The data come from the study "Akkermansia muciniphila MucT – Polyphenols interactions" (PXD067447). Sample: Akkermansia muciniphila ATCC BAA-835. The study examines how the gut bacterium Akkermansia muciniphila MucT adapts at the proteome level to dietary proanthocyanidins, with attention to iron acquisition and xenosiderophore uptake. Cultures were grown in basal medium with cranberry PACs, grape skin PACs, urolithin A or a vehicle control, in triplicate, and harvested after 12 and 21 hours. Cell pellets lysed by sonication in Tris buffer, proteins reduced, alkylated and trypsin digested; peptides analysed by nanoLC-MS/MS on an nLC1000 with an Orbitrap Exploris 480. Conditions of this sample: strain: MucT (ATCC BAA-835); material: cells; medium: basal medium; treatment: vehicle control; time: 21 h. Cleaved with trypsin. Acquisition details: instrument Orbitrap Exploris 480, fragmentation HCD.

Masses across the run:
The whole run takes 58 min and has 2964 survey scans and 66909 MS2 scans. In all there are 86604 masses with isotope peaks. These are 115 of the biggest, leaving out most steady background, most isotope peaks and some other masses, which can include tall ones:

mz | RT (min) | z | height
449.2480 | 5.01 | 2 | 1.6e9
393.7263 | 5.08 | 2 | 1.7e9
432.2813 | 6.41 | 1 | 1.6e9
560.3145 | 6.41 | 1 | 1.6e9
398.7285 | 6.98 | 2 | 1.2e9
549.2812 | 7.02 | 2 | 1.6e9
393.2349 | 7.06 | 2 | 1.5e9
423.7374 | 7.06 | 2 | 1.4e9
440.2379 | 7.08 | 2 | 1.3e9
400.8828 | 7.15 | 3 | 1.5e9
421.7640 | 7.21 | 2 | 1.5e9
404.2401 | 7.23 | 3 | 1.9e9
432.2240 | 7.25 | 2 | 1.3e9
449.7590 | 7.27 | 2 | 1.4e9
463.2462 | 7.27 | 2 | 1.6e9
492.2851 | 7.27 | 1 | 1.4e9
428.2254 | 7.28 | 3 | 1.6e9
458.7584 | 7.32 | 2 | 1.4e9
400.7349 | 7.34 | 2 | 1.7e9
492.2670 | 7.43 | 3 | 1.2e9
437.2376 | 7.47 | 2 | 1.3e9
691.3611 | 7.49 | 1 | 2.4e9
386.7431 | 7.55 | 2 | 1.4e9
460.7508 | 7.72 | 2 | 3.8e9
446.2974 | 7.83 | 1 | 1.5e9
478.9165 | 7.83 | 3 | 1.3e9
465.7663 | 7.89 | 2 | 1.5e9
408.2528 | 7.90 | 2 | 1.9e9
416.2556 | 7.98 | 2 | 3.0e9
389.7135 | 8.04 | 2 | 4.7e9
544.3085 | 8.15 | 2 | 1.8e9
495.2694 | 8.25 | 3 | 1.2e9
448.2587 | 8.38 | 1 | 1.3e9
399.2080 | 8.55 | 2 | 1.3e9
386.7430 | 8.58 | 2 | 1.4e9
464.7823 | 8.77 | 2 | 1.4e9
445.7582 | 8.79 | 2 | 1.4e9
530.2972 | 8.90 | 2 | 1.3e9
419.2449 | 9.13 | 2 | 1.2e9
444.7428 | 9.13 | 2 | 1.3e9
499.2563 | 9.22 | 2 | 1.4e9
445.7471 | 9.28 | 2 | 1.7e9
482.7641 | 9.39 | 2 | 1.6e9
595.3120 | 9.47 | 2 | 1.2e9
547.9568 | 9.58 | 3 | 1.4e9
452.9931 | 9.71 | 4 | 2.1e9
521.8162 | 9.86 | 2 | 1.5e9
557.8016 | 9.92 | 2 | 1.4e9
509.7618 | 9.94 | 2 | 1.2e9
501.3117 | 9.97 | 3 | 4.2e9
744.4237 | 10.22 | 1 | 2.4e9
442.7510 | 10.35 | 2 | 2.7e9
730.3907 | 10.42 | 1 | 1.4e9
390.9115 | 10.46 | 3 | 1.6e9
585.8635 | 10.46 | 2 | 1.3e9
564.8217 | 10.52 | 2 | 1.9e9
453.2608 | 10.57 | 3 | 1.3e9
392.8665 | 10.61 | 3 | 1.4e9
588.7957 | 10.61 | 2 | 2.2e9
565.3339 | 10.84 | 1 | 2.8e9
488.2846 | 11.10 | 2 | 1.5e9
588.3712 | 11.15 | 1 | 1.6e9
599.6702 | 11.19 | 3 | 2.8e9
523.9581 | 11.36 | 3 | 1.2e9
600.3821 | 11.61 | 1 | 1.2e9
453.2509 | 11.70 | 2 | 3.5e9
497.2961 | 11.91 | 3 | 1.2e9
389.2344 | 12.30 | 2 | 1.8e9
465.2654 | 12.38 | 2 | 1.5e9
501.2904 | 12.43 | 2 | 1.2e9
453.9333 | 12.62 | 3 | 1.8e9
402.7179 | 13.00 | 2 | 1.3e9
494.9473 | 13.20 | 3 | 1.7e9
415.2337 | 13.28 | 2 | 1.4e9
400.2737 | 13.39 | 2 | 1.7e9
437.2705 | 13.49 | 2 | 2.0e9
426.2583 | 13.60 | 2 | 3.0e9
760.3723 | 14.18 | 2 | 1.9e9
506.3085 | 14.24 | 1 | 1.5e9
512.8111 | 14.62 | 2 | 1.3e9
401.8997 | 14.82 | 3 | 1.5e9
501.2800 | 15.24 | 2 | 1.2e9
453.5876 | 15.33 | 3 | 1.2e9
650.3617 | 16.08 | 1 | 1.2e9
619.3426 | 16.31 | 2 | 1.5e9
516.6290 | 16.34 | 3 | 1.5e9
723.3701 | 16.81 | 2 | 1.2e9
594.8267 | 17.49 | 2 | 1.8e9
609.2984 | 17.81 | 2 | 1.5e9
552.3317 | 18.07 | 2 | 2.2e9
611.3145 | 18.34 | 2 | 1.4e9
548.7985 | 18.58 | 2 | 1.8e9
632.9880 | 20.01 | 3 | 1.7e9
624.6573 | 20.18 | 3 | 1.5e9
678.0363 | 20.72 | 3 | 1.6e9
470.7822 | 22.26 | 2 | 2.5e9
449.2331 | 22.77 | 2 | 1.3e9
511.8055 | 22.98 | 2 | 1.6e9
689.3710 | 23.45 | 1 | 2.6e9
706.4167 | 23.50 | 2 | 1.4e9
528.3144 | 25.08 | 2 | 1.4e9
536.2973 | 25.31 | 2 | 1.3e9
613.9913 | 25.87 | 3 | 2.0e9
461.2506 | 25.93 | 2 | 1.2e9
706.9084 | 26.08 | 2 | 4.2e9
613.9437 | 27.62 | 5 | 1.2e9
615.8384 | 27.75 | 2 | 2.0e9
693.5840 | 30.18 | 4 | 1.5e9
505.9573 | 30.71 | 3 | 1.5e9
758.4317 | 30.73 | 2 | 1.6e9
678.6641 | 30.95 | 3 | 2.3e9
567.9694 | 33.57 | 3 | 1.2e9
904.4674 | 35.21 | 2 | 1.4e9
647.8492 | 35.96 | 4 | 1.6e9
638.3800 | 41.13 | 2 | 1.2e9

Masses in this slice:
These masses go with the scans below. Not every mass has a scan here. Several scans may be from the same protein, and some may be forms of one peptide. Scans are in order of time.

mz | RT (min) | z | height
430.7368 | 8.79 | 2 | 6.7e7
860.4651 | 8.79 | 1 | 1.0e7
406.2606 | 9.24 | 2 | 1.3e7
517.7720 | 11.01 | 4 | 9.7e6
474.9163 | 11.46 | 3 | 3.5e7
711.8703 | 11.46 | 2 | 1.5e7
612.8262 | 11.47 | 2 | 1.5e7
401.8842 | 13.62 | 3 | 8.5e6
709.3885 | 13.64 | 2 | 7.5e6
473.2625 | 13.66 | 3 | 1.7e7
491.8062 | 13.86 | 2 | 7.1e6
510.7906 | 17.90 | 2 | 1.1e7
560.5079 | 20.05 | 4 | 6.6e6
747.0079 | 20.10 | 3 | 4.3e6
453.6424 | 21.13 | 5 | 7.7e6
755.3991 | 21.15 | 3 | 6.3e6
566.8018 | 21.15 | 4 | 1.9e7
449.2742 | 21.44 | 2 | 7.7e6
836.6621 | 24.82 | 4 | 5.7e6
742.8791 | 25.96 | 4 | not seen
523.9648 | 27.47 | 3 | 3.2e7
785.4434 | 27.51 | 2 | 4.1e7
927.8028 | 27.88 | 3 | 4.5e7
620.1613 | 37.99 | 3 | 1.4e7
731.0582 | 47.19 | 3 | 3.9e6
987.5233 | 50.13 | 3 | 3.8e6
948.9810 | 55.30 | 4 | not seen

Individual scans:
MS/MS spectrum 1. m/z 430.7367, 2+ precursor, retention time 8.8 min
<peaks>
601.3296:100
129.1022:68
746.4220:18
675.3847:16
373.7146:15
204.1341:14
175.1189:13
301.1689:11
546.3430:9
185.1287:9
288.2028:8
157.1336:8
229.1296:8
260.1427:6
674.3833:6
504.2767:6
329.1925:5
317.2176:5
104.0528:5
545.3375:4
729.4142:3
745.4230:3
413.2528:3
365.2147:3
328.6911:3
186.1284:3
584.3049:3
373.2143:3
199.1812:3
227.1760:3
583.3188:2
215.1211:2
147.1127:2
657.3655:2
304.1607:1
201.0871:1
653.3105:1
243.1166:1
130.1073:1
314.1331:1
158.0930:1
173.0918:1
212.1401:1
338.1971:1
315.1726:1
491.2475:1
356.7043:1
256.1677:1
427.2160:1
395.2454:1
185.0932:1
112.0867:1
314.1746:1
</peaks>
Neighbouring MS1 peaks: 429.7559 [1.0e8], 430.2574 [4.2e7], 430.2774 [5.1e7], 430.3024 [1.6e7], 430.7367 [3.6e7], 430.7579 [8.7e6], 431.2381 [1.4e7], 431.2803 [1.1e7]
Plausible peptides:
1. MKPSEIR (99%)
Source protein: Ribosomal RNA small subunit methyltransferase A (rsmA, B2UR67)
Peak identities: M immonium 104.0528; R-NH3 immonium 112.0867; y1-NH3 158.0930; y1 175.1189; int. PS 185.0932; b2-NH3 243.1166; b2 260.1427; y2 288.2028; y5(2+) 301.1689; int. PSE 314.1331; y6-NH3(2+) 356.7043; y6(2+) 365.2147; int. PSEI 427.2160; y4 504.2767; y5-H2O 583.3188; y5-NH3 584.3049; y5 601.3296

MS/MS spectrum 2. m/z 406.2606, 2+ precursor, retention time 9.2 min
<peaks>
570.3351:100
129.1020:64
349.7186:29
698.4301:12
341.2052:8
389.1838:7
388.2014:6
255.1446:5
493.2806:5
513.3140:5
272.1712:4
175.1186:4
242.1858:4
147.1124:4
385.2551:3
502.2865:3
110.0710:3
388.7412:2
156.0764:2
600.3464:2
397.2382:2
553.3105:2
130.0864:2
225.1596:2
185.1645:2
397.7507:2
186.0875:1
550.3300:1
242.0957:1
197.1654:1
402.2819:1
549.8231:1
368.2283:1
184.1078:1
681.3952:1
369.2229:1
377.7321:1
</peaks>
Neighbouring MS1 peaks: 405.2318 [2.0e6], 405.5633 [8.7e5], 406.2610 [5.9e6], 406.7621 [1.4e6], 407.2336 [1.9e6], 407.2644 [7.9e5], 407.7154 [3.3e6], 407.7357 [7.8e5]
Plausible peptides:
1. LKGQLPR (99%)
Source protein: Beta-lactamase (Amuc_0183, B2UM78)
Peak identities: y1 175.1186; int. GQ 186.0875; b2-NH3 225.1596; b2 242.1858; y2-NH3 255.1446; y2 272.1712; y6-NH3(2+) 341.2052; y6(2+) 349.7186; y3-NH3 368.2283; y3 385.2551; p-NH3(2+) 397.7507; y4 513.3140; y5-NH3 553.3105; y5 570.3351; y6 698.4301

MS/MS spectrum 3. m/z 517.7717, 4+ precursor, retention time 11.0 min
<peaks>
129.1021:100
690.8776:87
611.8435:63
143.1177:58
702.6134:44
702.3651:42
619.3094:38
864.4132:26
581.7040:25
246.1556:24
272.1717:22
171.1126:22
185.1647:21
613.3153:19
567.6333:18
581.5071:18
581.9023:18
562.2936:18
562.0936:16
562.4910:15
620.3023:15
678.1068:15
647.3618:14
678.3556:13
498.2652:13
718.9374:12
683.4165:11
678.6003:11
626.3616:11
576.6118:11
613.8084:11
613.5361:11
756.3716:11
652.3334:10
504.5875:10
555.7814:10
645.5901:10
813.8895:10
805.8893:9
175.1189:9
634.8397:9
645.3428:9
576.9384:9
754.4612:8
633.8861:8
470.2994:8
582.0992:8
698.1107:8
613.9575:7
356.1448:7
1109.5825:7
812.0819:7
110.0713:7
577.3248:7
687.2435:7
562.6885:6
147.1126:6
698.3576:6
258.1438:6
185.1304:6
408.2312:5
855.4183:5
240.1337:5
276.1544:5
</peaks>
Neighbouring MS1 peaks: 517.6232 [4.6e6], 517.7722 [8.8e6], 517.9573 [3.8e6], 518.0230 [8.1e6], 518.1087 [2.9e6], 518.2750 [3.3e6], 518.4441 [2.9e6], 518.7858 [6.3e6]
Plausible peptides:
1. IVKTDSGKEYTLSREDAR (99%)
Source protein: DUF2589 domain-containing protein (Amuc_1011, B2UQV2)
Peak identities: y1 175.1189; a2 185.1647; y2 246.1556; y13(3+) 504.5875; y9(2+) 555.7814; y15(3+) 576.6118; y16(3+) 619.3094; y10(2+) 620.3023; y17(3+) 652.3334; y13(2+) 756.3716; y14(2+) 813.8895; y15(2+) 864.4132

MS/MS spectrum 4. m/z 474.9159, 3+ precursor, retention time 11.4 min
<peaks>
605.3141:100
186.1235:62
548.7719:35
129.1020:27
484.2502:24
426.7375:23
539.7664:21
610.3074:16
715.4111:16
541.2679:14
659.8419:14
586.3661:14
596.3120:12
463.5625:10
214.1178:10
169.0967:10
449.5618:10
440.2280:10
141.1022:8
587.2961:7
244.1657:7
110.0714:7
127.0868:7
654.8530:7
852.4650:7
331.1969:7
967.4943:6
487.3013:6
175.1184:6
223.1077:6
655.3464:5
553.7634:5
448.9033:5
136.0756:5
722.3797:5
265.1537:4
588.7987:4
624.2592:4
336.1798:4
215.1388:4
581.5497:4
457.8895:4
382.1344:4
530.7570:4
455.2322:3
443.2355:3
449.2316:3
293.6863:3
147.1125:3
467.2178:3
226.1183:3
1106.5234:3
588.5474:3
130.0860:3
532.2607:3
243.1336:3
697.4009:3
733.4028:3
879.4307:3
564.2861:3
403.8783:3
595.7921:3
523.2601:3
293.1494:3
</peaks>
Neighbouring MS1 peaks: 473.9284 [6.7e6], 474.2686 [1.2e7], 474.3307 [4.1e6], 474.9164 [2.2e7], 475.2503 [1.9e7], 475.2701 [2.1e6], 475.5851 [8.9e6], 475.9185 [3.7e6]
Plausible peptides:
1. NVLEDHEVRPSK (99%)
Source protein: Ribosomal RNA small subunit methyltransferase A (rsmA, B2UR67)
Peak identities: H immonium 110.0714; y1-H2O 129.1020; y1-NH3 130.0860; y1 147.1125; a2 186.1235; b2 214.1178; int. LE-CO 215.1388; int. LE 243.1336; y5(2+) 293.6863; y3 331.1969; int. EDH 382.1344; y10(3+) 403.8783; y7(2+) 426.7375; y8(2+) 484.2502; y4 487.3013; y9-H2O(2+) 539.7664; y9(2+) 548.7719; y5 586.3661; y10-H2O(2+) 596.3120; y10(2+) 605.3141; y11(2+) 654.8530; y6-H2O 697.4009; y6 715.4111; y7 852.4650; y8 967.4943

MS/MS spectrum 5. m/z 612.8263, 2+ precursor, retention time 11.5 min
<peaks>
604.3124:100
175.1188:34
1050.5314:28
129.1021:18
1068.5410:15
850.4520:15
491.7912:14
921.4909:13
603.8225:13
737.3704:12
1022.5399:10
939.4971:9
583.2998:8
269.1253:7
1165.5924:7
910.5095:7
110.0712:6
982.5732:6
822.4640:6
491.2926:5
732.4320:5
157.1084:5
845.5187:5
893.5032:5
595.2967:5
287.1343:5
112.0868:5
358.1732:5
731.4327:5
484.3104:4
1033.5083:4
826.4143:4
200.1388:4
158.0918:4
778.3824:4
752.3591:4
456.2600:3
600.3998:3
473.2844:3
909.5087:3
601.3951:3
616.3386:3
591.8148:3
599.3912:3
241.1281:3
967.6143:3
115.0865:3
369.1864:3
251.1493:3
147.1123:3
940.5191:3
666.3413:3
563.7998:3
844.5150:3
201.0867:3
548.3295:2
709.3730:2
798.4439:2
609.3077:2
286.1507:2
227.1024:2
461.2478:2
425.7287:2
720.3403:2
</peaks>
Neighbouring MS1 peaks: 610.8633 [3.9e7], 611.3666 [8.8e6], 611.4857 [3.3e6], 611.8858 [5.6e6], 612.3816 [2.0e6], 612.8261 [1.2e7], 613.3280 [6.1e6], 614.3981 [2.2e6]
Plausible peptides:
1. KGSGFYPALER (60%)
2. none of these (40%)
Source protein: Putative glycosyltransferase EpsJ (epsJ_3, A0A6N2TS84), if the peptide is right
Peak identities: R-NH3 immonium 112.0868; y1-H2O 157.1084; y1-NH3 158.0918; y1 175.1188; y2-H2O 286.1507; y2-NH3 287.1343; b7(2+) 369.1864; b9(2+) 461.2478; p-H2O(2+) 603.8225; p-NH3(2+) 604.3124; a7 709.3730; b7-NH3 720.3403; b7 737.3704; b9 921.4909; a10 1022.5399; b10-NH3 1033.5083; b10 1050.5314

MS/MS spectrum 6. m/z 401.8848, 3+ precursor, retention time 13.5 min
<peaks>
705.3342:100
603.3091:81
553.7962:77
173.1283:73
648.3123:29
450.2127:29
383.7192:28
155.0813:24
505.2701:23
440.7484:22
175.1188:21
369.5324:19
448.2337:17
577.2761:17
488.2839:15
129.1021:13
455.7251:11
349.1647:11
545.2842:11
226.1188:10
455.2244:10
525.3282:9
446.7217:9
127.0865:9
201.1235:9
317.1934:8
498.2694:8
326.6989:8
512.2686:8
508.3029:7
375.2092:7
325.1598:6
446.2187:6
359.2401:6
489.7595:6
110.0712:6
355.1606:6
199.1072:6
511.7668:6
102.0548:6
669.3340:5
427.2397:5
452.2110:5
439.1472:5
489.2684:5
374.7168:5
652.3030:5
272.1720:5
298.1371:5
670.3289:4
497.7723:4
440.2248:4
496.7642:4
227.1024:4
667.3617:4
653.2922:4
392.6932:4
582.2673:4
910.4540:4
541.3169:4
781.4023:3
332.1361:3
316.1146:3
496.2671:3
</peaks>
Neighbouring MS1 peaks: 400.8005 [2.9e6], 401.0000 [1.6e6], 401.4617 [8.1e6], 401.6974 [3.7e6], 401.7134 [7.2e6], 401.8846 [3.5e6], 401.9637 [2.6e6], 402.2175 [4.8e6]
Plausible peptides:
1. PPEAFHPRPR (99%)
Source protein: Ribosomal RNA small subunit methyltransferase A (rsmA, B2UR67)
Peak identities: E immonium 102.0548; H immonium 110.0712; y1 175.1188; y2 272.1720; int. PEA 298.1371; y9(3+) 369.5324; y7(2+) 440.7484; y8-H2O(2+) 496.2671; y8-H2O(2+) isotope 496.7642; y8(2+) 505.2701; y4-NH3 508.3029; y4 525.3282; y9-NH3(2+) 545.2842; y9(2+) 553.7962; int. PEAFH 582.2673

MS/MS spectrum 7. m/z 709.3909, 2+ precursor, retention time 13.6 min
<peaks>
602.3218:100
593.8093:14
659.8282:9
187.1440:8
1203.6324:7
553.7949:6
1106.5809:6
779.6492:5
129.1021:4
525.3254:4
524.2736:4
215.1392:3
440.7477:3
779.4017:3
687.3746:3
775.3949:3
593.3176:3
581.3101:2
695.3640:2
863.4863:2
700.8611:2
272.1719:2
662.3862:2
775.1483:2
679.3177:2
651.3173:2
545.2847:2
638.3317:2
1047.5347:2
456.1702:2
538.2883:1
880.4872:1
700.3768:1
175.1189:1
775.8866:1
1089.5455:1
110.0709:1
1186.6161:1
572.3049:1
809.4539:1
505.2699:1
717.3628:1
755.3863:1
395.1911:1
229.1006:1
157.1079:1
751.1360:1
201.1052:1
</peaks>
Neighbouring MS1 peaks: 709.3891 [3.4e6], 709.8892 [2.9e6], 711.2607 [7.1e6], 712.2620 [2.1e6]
Against scan 6, the neutral mass is about 214.13 Da heavier. The two peak together, so the shorter may have broken off the longer in the ion source. The peaks in common include that scan's y1, y2, y4, y7(2+), y8(2+) and y9(2+).
Plausible peptides:
1. TIPPEAFHPRPR (99%)
Source protein: Ribosomal RNA small subunit methyltransferase A (rsmA, B2UR67)
Peak identities: H immonium 110.0709; y1-H2O 157.1079; y1 175.1189; a2 187.1440; b2 215.1392; y2 272.1719; int. PPEA 395.1911; y7(2+) 440.7477; y8(2+) 505.2699; y4 525.3254; b5 538.2883; y9-NH3(2+) 545.2847; y9(2+) 553.7949; y10-H2O(2+) 593.3176; y10-NH3(2+) 593.8093; y10(2+) 602.3218; y5 662.3862; int. PPEAFH 679.3177; p-H2O(2+) 700.3768; y6 809.4539; y7 880.4872; y9 1106.5809; y10-NH3 1186.6161; y10 1203.6324

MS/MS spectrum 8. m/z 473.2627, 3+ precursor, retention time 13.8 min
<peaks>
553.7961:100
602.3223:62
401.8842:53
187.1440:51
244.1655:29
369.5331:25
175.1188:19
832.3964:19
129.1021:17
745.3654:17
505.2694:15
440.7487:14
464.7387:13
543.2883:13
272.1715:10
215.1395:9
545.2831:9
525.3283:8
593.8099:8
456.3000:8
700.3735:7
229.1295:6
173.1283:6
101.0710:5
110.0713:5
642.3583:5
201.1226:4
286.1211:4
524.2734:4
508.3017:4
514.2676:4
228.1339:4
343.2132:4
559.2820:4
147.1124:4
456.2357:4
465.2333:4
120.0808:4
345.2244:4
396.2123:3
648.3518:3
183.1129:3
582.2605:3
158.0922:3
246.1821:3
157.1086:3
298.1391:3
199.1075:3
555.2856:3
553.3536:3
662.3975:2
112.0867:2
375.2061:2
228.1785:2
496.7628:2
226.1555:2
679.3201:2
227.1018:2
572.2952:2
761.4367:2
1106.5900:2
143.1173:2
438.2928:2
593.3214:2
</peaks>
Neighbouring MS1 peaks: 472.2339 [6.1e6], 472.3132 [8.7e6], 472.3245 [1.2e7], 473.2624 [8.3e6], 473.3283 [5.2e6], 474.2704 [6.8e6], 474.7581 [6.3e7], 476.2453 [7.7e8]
The same neutral mass as scan 7, in a different charge state and at about the same time. Recurring here: scan 7's y1, y2, y4, y7(2+), y8(2+), y9, y9(2+) and y10(2+).
Plausible peptides:
1. TIPPEAFHPRPR (99%)
Source protein: Ribosomal RNA small subunit methyltransferase A (rsmA, B2UR67)
Peak identities: H immonium 110.0713; R-NH3 immonium 112.0867; F immonium 120.0808; y1-H2O 157.1086; y1-NH3 158.0922; y1 175.1188; a2 187.1440; int. PE-CO 199.1075; b2 215.1395; int. PE 227.1018; y2 272.1715; int. PEA 298.1391; y9(3+) 369.5331; y10(3+) 401.8842; y7(2+) 440.7487; y8(2+) 505.2694; y4-NH3 508.3017; y4 525.3283; y9-NH3(2+) 545.2831; y9(2+) 553.7961; y10-H2O(2+) 593.3214; y10-NH3(2+) 593.8099; y10(2+) 602.3223; int. PPEAFH 679.3201; y9 1106.5900

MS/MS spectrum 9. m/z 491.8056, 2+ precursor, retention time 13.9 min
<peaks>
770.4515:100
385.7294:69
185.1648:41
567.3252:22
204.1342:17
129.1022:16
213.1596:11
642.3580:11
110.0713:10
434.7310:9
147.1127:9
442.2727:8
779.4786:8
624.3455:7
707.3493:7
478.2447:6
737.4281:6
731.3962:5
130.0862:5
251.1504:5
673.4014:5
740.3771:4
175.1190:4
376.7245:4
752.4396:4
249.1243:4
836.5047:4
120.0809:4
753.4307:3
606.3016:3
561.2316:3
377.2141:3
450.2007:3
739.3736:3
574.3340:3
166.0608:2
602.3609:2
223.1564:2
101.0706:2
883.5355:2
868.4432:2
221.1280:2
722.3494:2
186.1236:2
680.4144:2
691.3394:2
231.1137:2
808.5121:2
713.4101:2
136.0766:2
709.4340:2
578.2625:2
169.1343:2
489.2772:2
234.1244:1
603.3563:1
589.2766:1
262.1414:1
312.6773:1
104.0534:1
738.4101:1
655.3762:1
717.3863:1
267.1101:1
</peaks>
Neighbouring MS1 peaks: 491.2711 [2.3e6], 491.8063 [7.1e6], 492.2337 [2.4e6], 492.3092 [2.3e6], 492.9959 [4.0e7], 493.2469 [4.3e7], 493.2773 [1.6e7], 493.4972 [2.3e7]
Plausible peptides:
1. IRPEQLVK (90%)
Source protein: Beta-lactamase (Amuc_0183, B2UM78)
Peak identities: Q immonium 101.0706; y1-H2O 129.1022; y1-NH3 130.0862; y1 147.1127; b5(2+) 312.6773; b5 624.3455; a6 709.4340; y6 713.4101; b6 737.4281; b7 836.5047

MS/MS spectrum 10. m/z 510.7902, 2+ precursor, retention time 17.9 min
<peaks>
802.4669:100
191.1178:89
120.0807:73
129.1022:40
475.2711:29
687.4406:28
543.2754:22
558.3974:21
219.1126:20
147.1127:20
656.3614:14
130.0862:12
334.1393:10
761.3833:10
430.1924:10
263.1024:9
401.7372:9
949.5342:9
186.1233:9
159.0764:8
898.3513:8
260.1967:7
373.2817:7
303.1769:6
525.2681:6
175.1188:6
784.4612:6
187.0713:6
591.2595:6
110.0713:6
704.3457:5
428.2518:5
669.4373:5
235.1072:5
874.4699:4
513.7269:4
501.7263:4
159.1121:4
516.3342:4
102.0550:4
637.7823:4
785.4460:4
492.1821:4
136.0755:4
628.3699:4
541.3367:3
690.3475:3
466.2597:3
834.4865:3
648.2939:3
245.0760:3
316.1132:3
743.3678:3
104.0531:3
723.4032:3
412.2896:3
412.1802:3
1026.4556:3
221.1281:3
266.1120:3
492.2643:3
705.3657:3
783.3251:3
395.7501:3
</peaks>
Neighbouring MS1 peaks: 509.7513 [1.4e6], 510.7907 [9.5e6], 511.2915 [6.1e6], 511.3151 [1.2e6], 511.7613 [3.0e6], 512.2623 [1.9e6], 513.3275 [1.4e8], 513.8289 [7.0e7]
Plausible peptides:
1. AFDEGKILK (99%)
Source protein: Beta-lactamase (Amuc_0183, B2UM78)
Peak identities: E immonium 102.0550; F immonium 120.0807; y1-H2O 129.1022; y1-NH3 130.0862; y1 147.1127; int. EG-CO 159.0764; int. GK 186.1233; int. EG 187.0713; a2 191.1178; b2 219.1126; int. FD-CO 235.1072; int. DE 245.0760; y2 260.1967; int. FD 263.1024; b3 334.1393; y3 373.2817; y7(2+) 401.7372; int. GKIL 412.2896; int. EGKI 428.2518; int. DEGK 430.1924; y8(2+) 475.2711; y5 558.3974; b6 648.2939; y6 687.4406; b7-H2O 743.3678; b7 761.3833; y7-H2O 784.4612; y7-NH3 785.4460; y7 802.4669; b8 874.4699; y8 949.5342

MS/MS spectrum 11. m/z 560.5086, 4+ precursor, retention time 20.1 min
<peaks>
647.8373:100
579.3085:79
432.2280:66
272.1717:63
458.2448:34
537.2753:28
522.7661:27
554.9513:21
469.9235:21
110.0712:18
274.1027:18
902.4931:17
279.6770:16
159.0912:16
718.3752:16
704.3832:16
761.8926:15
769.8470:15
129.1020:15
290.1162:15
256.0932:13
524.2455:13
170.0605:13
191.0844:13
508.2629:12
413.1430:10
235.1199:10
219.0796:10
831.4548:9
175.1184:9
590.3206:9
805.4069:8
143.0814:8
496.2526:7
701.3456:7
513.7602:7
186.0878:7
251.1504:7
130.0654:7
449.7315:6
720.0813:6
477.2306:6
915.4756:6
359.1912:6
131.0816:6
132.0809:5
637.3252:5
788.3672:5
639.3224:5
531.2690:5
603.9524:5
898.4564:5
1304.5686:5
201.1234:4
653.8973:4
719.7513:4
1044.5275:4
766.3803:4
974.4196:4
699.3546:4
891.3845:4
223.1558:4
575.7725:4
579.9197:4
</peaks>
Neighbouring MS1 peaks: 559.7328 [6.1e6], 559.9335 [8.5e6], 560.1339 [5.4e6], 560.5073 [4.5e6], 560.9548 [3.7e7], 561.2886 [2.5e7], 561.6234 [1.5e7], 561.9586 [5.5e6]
Plausible peptides:
1. WAGDPHVEVHHADGASWDPR (90%)
Source protein: Ribosomal RNA small subunit methyltransferase A (rsmA, B2UR67)
Peak identities: H immonium 110.0712; W immonium 159.0912; y1 175.1184; y2 272.1717; y16(3+) 603.9524; y7 788.3672; y9 974.4196
Probable second peptide in the scan: ASDIHIEPMENRLR/3 at m/z 560.96, with b3 274.1027; b5 524.2455; b6 637.3252; y7 915.4756; y8 1044.5275

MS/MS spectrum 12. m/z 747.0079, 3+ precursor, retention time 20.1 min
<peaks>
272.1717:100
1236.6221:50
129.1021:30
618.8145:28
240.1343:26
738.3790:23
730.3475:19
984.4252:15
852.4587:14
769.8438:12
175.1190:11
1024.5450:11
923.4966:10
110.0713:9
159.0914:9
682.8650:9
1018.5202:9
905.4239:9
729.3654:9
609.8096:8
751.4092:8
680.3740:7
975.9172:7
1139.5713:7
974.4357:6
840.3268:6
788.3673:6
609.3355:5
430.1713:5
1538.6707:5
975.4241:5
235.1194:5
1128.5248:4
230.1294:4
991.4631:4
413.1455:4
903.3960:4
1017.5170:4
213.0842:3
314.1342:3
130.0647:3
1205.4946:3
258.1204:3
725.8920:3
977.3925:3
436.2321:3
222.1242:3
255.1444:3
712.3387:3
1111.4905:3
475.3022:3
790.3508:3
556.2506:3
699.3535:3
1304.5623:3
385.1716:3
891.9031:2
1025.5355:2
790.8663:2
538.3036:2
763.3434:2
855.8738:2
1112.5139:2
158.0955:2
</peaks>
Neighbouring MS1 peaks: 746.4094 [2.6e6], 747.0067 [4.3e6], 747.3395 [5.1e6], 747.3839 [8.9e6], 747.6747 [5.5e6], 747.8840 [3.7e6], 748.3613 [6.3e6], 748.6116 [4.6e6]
Same neutral mass as scan 11, at another charge and at about the same time. The peaks in common include scan 11's y1, y2, y7 and y9.
Plausible peptides:
1. WAGDPHVEVHHADGASWDPR (99%)
Source protein: Ribosomal RNA small subunit methyltransferase A (rsmA, B2UR67)
Peak identities: H immonium 110.0713; W immonium 159.0914; y1 175.1190; a2 230.1294; y2-NH3 255.1444; b2 258.1204; y2 272.1717; b4 430.1713; y10(2+) 556.2506; int. PHVEVH 699.3535; y7 788.3673; b15(2+) 790.3508; y8 903.3960; y16(2+) 905.4239; y9 974.4357; b18-H2O(2+) 975.4241; b18-H2O(2+) isotope 975.9172; b18(2+) 984.4252; b9 991.4631; y10 1111.4905; b10 1128.5248

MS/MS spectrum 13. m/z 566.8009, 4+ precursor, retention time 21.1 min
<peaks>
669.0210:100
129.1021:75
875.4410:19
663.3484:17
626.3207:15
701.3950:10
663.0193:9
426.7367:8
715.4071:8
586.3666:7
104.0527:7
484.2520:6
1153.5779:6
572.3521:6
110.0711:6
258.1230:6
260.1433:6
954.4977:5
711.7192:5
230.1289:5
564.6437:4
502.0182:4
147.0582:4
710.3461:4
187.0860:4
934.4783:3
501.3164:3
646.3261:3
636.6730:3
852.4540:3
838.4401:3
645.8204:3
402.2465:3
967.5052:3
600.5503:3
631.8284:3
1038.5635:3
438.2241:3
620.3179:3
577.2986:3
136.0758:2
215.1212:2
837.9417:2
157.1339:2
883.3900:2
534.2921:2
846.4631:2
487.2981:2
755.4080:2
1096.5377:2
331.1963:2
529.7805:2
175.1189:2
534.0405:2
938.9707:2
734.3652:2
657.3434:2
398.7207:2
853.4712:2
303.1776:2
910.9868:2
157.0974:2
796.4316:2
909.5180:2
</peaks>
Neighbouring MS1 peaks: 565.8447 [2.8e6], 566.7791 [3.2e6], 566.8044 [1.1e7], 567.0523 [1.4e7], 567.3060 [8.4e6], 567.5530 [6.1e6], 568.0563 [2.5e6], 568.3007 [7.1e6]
Compared with scan 4, this peptide measures about 841.45 Da heavier. The peaks in common include scan 4's y3, y4, y5, y6, y7(2+), y8 and y8(2+).
Plausible peptides:
1. MKPSEIRNVLEDHEVRPSK (99%)
Source protein: Ribosomal RNA small subunit methyltransferase A (rsmA, B2UR67)
Peak identities: M immonium 104.0527; H immonium 110.0711; y1-H2O 129.1021; y3-H2O(2+) 157.0974; b2 260.1433; y3 331.1963; y7(2+) 426.7367; y8(2+) 484.2520; y4 487.2981; y17(4+) 502.0182; y18(4+) 534.0405; y18(4+) isotope 534.2921; y14(3+) 564.6437; y5 586.3666; y16(3+) 636.6730; y11-NH3(2+) 646.3261; y17(3+) 669.0210; y18(3+) 711.7192; y6 715.4071; y14-NH3(2+) 837.9417; y14-NH3(2+) isotope 838.4401; y14(2+) 846.4631; y15(2+) 910.9868; y16(2+) 954.4977; y8 967.5052; y9 1096.5377

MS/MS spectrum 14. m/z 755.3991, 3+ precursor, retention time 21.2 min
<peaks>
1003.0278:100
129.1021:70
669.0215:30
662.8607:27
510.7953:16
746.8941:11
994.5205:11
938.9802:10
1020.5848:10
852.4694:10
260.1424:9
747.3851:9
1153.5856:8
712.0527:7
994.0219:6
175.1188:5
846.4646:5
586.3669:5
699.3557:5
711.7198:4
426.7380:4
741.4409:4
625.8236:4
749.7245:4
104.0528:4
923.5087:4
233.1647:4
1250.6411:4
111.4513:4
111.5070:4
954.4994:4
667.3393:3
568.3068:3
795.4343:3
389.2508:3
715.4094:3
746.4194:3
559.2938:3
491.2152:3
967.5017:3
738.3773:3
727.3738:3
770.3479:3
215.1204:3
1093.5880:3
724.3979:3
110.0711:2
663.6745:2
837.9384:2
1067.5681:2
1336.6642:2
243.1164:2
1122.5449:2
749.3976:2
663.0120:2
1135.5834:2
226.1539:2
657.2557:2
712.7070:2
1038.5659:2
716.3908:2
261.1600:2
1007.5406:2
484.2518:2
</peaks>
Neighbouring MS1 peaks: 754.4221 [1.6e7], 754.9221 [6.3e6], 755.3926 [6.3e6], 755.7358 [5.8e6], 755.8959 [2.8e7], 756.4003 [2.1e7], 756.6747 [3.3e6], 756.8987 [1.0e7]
The same neutral mass as scan 13, in a different charge state and at about the same time. The peaks in common include scan 13's y6, y7(2+), y8, y8(2+), y14(2+), y16(2+), y17(3+) and y18(3+).
Plausible peptides:
1. MKPSEIRNVLEDHEVRPSK (90%)
Source protein: Ribosomal RNA small subunit methyltransferase A (rsmA, B2UR67)
Peak identities: M immonium 104.0528; H immonium 110.0711; y1-H2O 129.1021; b2-NH3 243.1164; b2 260.1424; y7(2+) 426.7380; y8(2+) 484.2518; y5 586.3669; y17(3+) 669.0215; y18(3+) 711.7198; y18(3+) isotope 712.0527; y6 715.4094; p-H2O(3+) 749.3976; p-NH3(3+) 749.7245; y14(2+) 846.4646; y7 852.4694; y16(2+) 954.4994; y8 967.5017; y17-H2O(2+) 994.0219; y17-NH3(2+) 994.5205; y17(2+) 1003.0278
Probable second peptide in the scan: LFDDPKKYDLTR/2 at m/z 755.90, with y1 175.1188; b2 261.1600; y3 389.2508; b4 491.2152; y5 667.3393; y6 795.4343; y8 1020.5848; b9 1122.5449; y10 1250.6411

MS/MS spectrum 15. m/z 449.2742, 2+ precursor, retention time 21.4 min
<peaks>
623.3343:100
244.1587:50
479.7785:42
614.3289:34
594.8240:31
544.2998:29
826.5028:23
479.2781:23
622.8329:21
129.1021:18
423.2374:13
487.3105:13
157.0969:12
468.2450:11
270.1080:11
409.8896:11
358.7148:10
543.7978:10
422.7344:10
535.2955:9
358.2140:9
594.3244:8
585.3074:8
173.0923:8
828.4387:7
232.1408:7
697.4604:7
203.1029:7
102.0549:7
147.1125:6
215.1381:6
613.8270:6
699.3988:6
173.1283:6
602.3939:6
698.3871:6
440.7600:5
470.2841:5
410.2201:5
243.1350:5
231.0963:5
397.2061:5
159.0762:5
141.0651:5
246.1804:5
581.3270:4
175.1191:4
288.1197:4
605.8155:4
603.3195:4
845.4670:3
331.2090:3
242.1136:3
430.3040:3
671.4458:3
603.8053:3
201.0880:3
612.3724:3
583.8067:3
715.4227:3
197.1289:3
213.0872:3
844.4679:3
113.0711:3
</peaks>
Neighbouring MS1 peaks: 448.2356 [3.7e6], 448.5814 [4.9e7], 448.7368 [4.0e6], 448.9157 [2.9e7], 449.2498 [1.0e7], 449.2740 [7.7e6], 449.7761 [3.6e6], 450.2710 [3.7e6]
Plausible peptides: no reliable match

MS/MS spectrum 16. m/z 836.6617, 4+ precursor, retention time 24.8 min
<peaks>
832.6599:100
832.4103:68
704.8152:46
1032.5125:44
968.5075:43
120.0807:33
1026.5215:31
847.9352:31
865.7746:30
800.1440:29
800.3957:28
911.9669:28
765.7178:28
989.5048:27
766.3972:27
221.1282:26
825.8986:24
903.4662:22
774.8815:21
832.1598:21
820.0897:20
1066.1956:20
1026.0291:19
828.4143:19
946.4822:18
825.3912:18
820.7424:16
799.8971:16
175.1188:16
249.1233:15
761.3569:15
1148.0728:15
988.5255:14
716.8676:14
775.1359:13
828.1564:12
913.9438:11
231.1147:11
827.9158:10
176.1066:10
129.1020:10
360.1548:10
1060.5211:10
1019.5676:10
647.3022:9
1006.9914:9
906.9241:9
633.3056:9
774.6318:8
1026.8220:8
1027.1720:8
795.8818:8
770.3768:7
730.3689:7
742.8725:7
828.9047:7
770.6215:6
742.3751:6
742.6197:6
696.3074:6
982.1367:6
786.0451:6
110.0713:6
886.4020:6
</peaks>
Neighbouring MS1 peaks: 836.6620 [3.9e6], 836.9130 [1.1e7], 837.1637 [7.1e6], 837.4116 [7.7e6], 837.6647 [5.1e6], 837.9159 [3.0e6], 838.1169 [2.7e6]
Plausible peptides:
1. FTEEEIHRNHDLQYVNSSRPSAMNSLLR (99%)
Source protein: Beta-lactamase (Amuc_0183, B2UM78)
Peak identities: H immonium 110.0713; F immonium 120.0807; y1 175.1188; a2 221.1282; b2-H2O 231.1147; b2 249.1233; b3-H2O 360.1548; b10(2+) 647.3022; b11-NH3(2+) 696.3074; b11(2+) 704.8152; y13(2+) 716.8676; y25(4+) 742.3751; y25(4+) isotope 742.6197; y25(4+) 2nd isotope 742.8725; b12(2+) 761.3569; y14(2+) 766.3972; y26(4+) 774.6318; y26(4+) isotope 774.8815; y26(4+) 2nd isotope 775.1359; b19(3+) 786.0451; y27(4+) 799.8971; y27(4+) isotope 800.1440; y27(4+) 2nd isotope 800.3957; y21(3+) 820.0897; b13(2+) 825.3912; b13(2+) isotope 825.8986; p-H2O(4+) 832.1598; p-NH3(4+) 832.4103; p-NH3(4+) isotope 832.6599; y15(2+) 847.9352; y22(3+) 865.7746; b7 886.4020; y23(3+) 903.4662; b14(2+) 906.9241; y16(2+) 911.9669; y24(3+) 946.4822; y17(2+) 968.5075; y9 988.5255; y25(3+) 989.5048; y18(2+) 1026.0291; y26(3+) 1032.5125; y27(3+) 1066.1956

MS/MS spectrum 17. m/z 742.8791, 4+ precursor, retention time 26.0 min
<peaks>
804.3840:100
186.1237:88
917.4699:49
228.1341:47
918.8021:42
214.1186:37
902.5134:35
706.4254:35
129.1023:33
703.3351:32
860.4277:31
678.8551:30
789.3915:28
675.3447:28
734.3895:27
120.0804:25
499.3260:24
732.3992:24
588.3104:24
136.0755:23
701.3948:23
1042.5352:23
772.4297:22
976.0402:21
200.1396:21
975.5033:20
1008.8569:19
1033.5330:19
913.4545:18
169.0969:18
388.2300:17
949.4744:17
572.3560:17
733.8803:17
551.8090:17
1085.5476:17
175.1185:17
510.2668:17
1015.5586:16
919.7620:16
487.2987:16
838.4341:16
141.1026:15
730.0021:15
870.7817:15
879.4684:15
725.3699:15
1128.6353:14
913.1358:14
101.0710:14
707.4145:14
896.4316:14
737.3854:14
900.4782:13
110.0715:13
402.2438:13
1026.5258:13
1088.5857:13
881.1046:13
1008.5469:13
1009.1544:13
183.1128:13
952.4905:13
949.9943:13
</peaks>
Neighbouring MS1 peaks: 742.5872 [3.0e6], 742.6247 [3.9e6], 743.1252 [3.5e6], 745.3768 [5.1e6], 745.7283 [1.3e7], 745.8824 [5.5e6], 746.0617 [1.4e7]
Plausible peptides:
1. NVLEDHEVRPSKSLGQNFLTDENVAR at M+1 (85%)
2. none of these (15%)
Source protein: Ribosomal RNA small subunit methyltransferase A (rsmA, B2UR67)
Peak identities: Q immonium 101.0710; H immonium 110.0715; F immonium 120.0804; y1 175.1185; a2 186.1237; b2 214.1186; y5 588.3104; y6 703.3351; y7 804.3840; y23(3+) 881.1046; y8 917.4699; y24(3+) 918.8021; b17(2+) 952.4905

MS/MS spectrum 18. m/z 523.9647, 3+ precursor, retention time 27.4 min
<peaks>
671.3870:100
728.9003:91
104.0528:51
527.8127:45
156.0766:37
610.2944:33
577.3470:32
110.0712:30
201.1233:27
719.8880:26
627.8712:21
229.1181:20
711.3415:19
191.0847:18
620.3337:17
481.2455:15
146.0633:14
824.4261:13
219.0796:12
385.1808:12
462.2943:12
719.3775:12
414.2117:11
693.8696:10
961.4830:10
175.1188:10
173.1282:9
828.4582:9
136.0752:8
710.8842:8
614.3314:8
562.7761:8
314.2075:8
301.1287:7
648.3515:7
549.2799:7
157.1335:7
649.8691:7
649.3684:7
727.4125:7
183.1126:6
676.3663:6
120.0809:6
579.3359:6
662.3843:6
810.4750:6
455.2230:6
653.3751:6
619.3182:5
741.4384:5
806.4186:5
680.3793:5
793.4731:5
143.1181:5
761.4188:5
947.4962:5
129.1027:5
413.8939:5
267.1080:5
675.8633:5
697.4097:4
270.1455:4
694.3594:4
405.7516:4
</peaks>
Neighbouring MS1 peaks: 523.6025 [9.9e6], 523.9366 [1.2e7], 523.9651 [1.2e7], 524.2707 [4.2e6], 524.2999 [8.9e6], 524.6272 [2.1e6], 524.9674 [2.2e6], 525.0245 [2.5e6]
Plausible peptides:
1. IDSTVMLLTPRPAR (99%)
Source protein: Ribosomal RNA small subunit methyltransferase A (rsmA, B2UR67)
Peak identities: M immonium 104.0528; y1 175.1188; a2 201.1233; b2 229.1181; y7(2+) 405.7516; y8(2+) 462.2943; y9(2+) 527.8127; y10(2+) 577.3470; y5-NH3 579.3359; y11(2+) 627.8712; y12-H2O(2+) 662.3843; y12(2+) 671.3870; y6-NH3 680.3793; y6 697.4097; y13-H2O(2+) 719.8880; y13(2+) 728.9003; y7-NH3 793.4731
Probable second peptide in the scan: MSILYHLTPQTQH/3 at m/z 523.60, with y1 156.0766; b2 219.0796; y3 385.1808; y5 610.2944; y6 711.3415; y7 824.4261; y8 961.4830

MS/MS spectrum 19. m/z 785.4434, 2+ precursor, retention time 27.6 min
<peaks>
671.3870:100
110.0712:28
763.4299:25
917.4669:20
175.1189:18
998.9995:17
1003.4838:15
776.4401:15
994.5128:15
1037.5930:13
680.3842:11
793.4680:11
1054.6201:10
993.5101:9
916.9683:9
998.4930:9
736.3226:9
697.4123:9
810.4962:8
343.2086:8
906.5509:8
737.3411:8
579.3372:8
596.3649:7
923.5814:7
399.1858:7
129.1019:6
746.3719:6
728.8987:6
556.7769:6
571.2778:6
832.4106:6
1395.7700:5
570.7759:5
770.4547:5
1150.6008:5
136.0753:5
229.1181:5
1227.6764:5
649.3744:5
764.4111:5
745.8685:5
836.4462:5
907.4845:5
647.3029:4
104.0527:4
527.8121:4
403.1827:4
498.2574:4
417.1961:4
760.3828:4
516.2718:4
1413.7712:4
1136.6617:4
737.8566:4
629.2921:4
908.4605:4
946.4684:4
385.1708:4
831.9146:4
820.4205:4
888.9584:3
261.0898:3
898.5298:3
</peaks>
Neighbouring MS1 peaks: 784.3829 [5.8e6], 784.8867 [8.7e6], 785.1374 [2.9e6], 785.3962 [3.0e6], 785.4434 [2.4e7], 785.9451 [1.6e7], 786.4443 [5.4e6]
The same neutral mass as scan 18, at another charge and at about the same time. Recurring here: that scan's b2, y1, y6, y9(2+), y12(2+) and y13(2+).
Plausible peptides:
1. IDSTVMLLTPRPAR (99%)
Source protein: Ribosomal RNA small subunit methyltransferase A (rsmA, B2UR67)
Peak identities: M immonium 104.0527; y1 175.1189; b2 229.1181; y3 343.2086; b4-H2O 399.1858; int. DSTV 403.1827; b4 417.1961; b5-H2O 498.2574; b5 516.2718; y9(2+) 527.8121; y5-NH3 579.3372; y5 596.3649; b6-H2O 629.2921; b6 647.3029; y12(2+) 671.3870; y6-NH3 680.3842; y6 697.4123; y13(2+) 728.8987; b7 760.3828; p-H2O(2+) 776.4401; y7-NH3 793.4680; y7 810.4962; y8-NH3 906.5509; y8 923.5814; y9-NH3 1037.5930; y9 1054.6201; y10-NH3 1136.6617; b11 1227.6764; b13 1395.7700

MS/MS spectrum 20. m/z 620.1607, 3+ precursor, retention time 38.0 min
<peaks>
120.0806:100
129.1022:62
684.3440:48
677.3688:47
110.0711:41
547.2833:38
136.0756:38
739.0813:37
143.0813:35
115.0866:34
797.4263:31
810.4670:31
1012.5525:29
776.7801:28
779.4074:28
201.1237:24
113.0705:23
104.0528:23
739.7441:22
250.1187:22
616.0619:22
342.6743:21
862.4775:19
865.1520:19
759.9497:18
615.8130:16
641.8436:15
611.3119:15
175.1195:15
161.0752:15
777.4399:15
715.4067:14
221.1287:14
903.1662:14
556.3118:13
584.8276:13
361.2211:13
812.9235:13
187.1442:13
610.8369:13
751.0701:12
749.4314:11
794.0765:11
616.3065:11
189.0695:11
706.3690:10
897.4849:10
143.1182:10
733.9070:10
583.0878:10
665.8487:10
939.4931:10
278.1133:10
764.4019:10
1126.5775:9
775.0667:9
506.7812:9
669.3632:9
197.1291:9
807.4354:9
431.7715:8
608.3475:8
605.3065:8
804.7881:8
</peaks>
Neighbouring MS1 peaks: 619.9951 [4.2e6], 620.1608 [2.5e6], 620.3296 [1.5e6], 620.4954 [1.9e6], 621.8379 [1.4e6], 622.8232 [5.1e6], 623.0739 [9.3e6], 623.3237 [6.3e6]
Plausible peptides: not identified

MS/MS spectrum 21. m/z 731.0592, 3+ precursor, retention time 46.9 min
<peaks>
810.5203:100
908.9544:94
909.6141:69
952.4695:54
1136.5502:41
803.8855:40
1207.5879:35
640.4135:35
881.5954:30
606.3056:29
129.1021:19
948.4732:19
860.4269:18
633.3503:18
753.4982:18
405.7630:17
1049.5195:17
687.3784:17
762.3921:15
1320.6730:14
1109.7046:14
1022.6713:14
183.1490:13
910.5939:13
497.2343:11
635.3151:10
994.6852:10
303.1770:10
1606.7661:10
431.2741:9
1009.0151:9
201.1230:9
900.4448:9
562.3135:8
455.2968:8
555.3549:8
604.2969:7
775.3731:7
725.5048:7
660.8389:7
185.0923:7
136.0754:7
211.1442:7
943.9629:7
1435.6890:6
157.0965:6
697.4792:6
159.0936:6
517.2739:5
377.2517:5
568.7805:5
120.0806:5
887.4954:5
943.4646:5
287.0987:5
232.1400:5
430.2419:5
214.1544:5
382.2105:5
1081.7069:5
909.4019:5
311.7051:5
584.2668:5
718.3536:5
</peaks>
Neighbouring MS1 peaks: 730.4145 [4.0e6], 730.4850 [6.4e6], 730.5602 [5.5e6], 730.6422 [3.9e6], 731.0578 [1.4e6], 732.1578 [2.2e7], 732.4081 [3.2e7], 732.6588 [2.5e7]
Plausible peptides:
1. QLPASPPWEGVAASLGLSPSAR (60%)
2. none of these (40%)
Source protein: Ribosomal RNA small subunit methyltransferase A (rsmA, B2UR67), if the peptide is right
Peak identities: W immonium 159.0936; a2 214.1544; y4 430.2419; y5 517.2739; y7 687.3784; b8-NH3 860.4269; y9 887.4954

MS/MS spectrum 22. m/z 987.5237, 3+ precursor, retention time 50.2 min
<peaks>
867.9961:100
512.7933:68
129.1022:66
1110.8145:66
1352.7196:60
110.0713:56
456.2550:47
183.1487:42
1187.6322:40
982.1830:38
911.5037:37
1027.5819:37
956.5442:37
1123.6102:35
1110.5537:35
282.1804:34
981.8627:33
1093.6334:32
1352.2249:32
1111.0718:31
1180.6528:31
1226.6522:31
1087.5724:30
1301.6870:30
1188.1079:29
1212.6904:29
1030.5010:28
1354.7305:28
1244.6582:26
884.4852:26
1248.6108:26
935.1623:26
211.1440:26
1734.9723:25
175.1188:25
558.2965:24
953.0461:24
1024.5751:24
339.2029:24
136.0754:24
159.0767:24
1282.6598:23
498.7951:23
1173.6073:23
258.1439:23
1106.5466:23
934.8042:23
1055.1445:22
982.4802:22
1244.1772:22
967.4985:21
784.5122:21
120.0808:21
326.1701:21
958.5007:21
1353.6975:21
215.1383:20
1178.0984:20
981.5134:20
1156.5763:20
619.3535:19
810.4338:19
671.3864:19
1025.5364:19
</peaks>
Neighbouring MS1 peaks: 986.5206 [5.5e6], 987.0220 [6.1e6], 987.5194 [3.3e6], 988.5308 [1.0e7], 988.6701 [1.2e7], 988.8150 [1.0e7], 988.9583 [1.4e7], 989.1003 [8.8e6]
Plausible peptides: none found

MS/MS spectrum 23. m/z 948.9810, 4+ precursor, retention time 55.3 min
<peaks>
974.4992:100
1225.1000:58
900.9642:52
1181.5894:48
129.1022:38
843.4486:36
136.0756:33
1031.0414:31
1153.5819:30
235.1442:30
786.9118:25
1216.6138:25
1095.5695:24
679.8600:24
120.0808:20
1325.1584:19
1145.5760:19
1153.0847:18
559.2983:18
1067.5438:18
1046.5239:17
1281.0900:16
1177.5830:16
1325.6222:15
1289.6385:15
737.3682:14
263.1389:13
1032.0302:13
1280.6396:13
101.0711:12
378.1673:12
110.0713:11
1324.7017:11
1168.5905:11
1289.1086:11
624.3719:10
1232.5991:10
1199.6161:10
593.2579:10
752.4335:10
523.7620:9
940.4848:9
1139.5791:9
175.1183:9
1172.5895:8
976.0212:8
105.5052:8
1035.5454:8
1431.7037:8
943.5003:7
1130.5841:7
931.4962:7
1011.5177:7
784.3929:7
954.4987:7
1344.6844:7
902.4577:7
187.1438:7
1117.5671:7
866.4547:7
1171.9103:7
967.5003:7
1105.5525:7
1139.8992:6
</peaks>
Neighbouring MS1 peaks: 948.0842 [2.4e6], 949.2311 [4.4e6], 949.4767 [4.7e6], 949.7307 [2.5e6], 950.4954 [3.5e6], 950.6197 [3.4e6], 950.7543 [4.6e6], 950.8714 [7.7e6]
Plausible peptides:
1. VYDTNPLKDVAQSGDELFDIVDELNQVTGQGTRR (90%)
Source protein: Ribosomal RNA small subunit methyltransferase A (rsmA, B2UR67)
Peak identities: Q immonium 101.0711; F immonium 120.0808; Y immonium 136.0756; y1 175.1183; a2 235.1442; b2 263.1389; b3 378.1673; b9(2+) 523.7620; b5 593.2579; int. PLKDVA 624.3719; y12(2+) 679.8600; y13(2+) 737.3682; y14(2+) 786.9118; y15(2+) 843.4486; y16(2+) 900.9642; b8 931.4962; y17(2+) 974.4992; y18(2+) 1031.0414; b9 1046.5239; y29(3+) 1067.5438; y19(2+) 1095.5695; y30(3+) 1105.5525; b10 1145.5760; y20(2+) 1153.0847; y20(2+) isotope 1153.5819; y21-H2O(2+) 1172.5895; y32(3+) 1177.5830; y21(2+) 1181.5894; b11-NH3 1199.6161; b11 1216.6138; y22(2+) 1225.1000; y23-NH3(2+) 1280.6396; y23(2+) 1289.1086; b12 1344.6844; b13 1431.7037

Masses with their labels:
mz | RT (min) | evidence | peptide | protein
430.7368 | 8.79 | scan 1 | MKPSEIR | rsmA
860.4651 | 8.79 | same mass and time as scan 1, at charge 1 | MKPSEIR | rsmA
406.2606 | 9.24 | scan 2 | LKGQLPR | Beta-lactamase (B2UM78)
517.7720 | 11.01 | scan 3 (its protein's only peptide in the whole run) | IVKTDSGKEYTLSREDAR | DUF2589 domain-containing protein (B2UQV2) (rests on one peptide)
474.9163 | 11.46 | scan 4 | NVLEDHEVRPSK | rsmA
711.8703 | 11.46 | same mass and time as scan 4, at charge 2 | NVLEDHEVRPSK | rsmA
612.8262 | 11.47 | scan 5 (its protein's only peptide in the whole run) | KGSGFYPALER (uncertain) | Putative glycosyltransferase EpsJ (A0A6N2TS84), if the peptide is right (rests on one peptide)
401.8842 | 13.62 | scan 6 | PPEAFHPRPR | rsmA
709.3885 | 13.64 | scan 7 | TIPPEAFHPRPR | rsmA
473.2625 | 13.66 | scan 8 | TIPPEAFHPRPR | rsmA
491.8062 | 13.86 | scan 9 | IRPEQLVK | Beta-lactamase (B2UM78)
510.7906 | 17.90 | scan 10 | AFDEGKILK | Beta-lactamase (B2UM78)
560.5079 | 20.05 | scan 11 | WAGDPHVEVHHADGASWDPR | rsmA
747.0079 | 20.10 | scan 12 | WAGDPHVEVHHADGASWDPR | rsmA
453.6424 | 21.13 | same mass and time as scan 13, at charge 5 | MKPSEIRNVLEDHEVRPSK | rsmA
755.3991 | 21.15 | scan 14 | MKPSEIRNVLEDHEVRPSK | rsmA
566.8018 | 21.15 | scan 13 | MKPSEIRNVLEDHEVRPSK | rsmA
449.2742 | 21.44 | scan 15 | no label | -
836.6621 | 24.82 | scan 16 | FTEEEIHRNHDLQYVNSSRPSAMNSLLR | Beta-lactamase (B2UM78)
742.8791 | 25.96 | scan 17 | NVLEDHEVRPSKSLGQNFLTDENVAR at M+1 | rsmA
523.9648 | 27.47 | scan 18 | IDSTVMLLTPRPAR | rsmA
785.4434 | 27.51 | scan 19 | IDSTVMLLTPRPAR | rsmA
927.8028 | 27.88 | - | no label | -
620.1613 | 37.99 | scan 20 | no label | -
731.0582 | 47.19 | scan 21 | QLPASPPWEGVAASLGLSPSAR (uncertain) | rsmA, if the peptide is right
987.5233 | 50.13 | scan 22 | no label | -
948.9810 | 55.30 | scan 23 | VYDTNPLKDVAQSGDELFDIVDELNQVTGQGTRR | rsmA

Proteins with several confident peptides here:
- Scans 1, 4, 6, 7, 8, 11, 12, 13, 14, 17, 18, 19 and 23: 9 peptides of Ribosomal RNA small subunit methyltransferase A (rsmA, B2UR67). These scans cover residues 1-33, 85-104, 179-204 and 268-301 of its 459 residues. Scan 21 may belong here too.
- Scans 2, 9, 10 and 16: 4 peptides of Beta-lactamase (Amuc_0183, B2UM78). These scans cover residues 100-107, 170-206 and 227-233 of its 306 residues.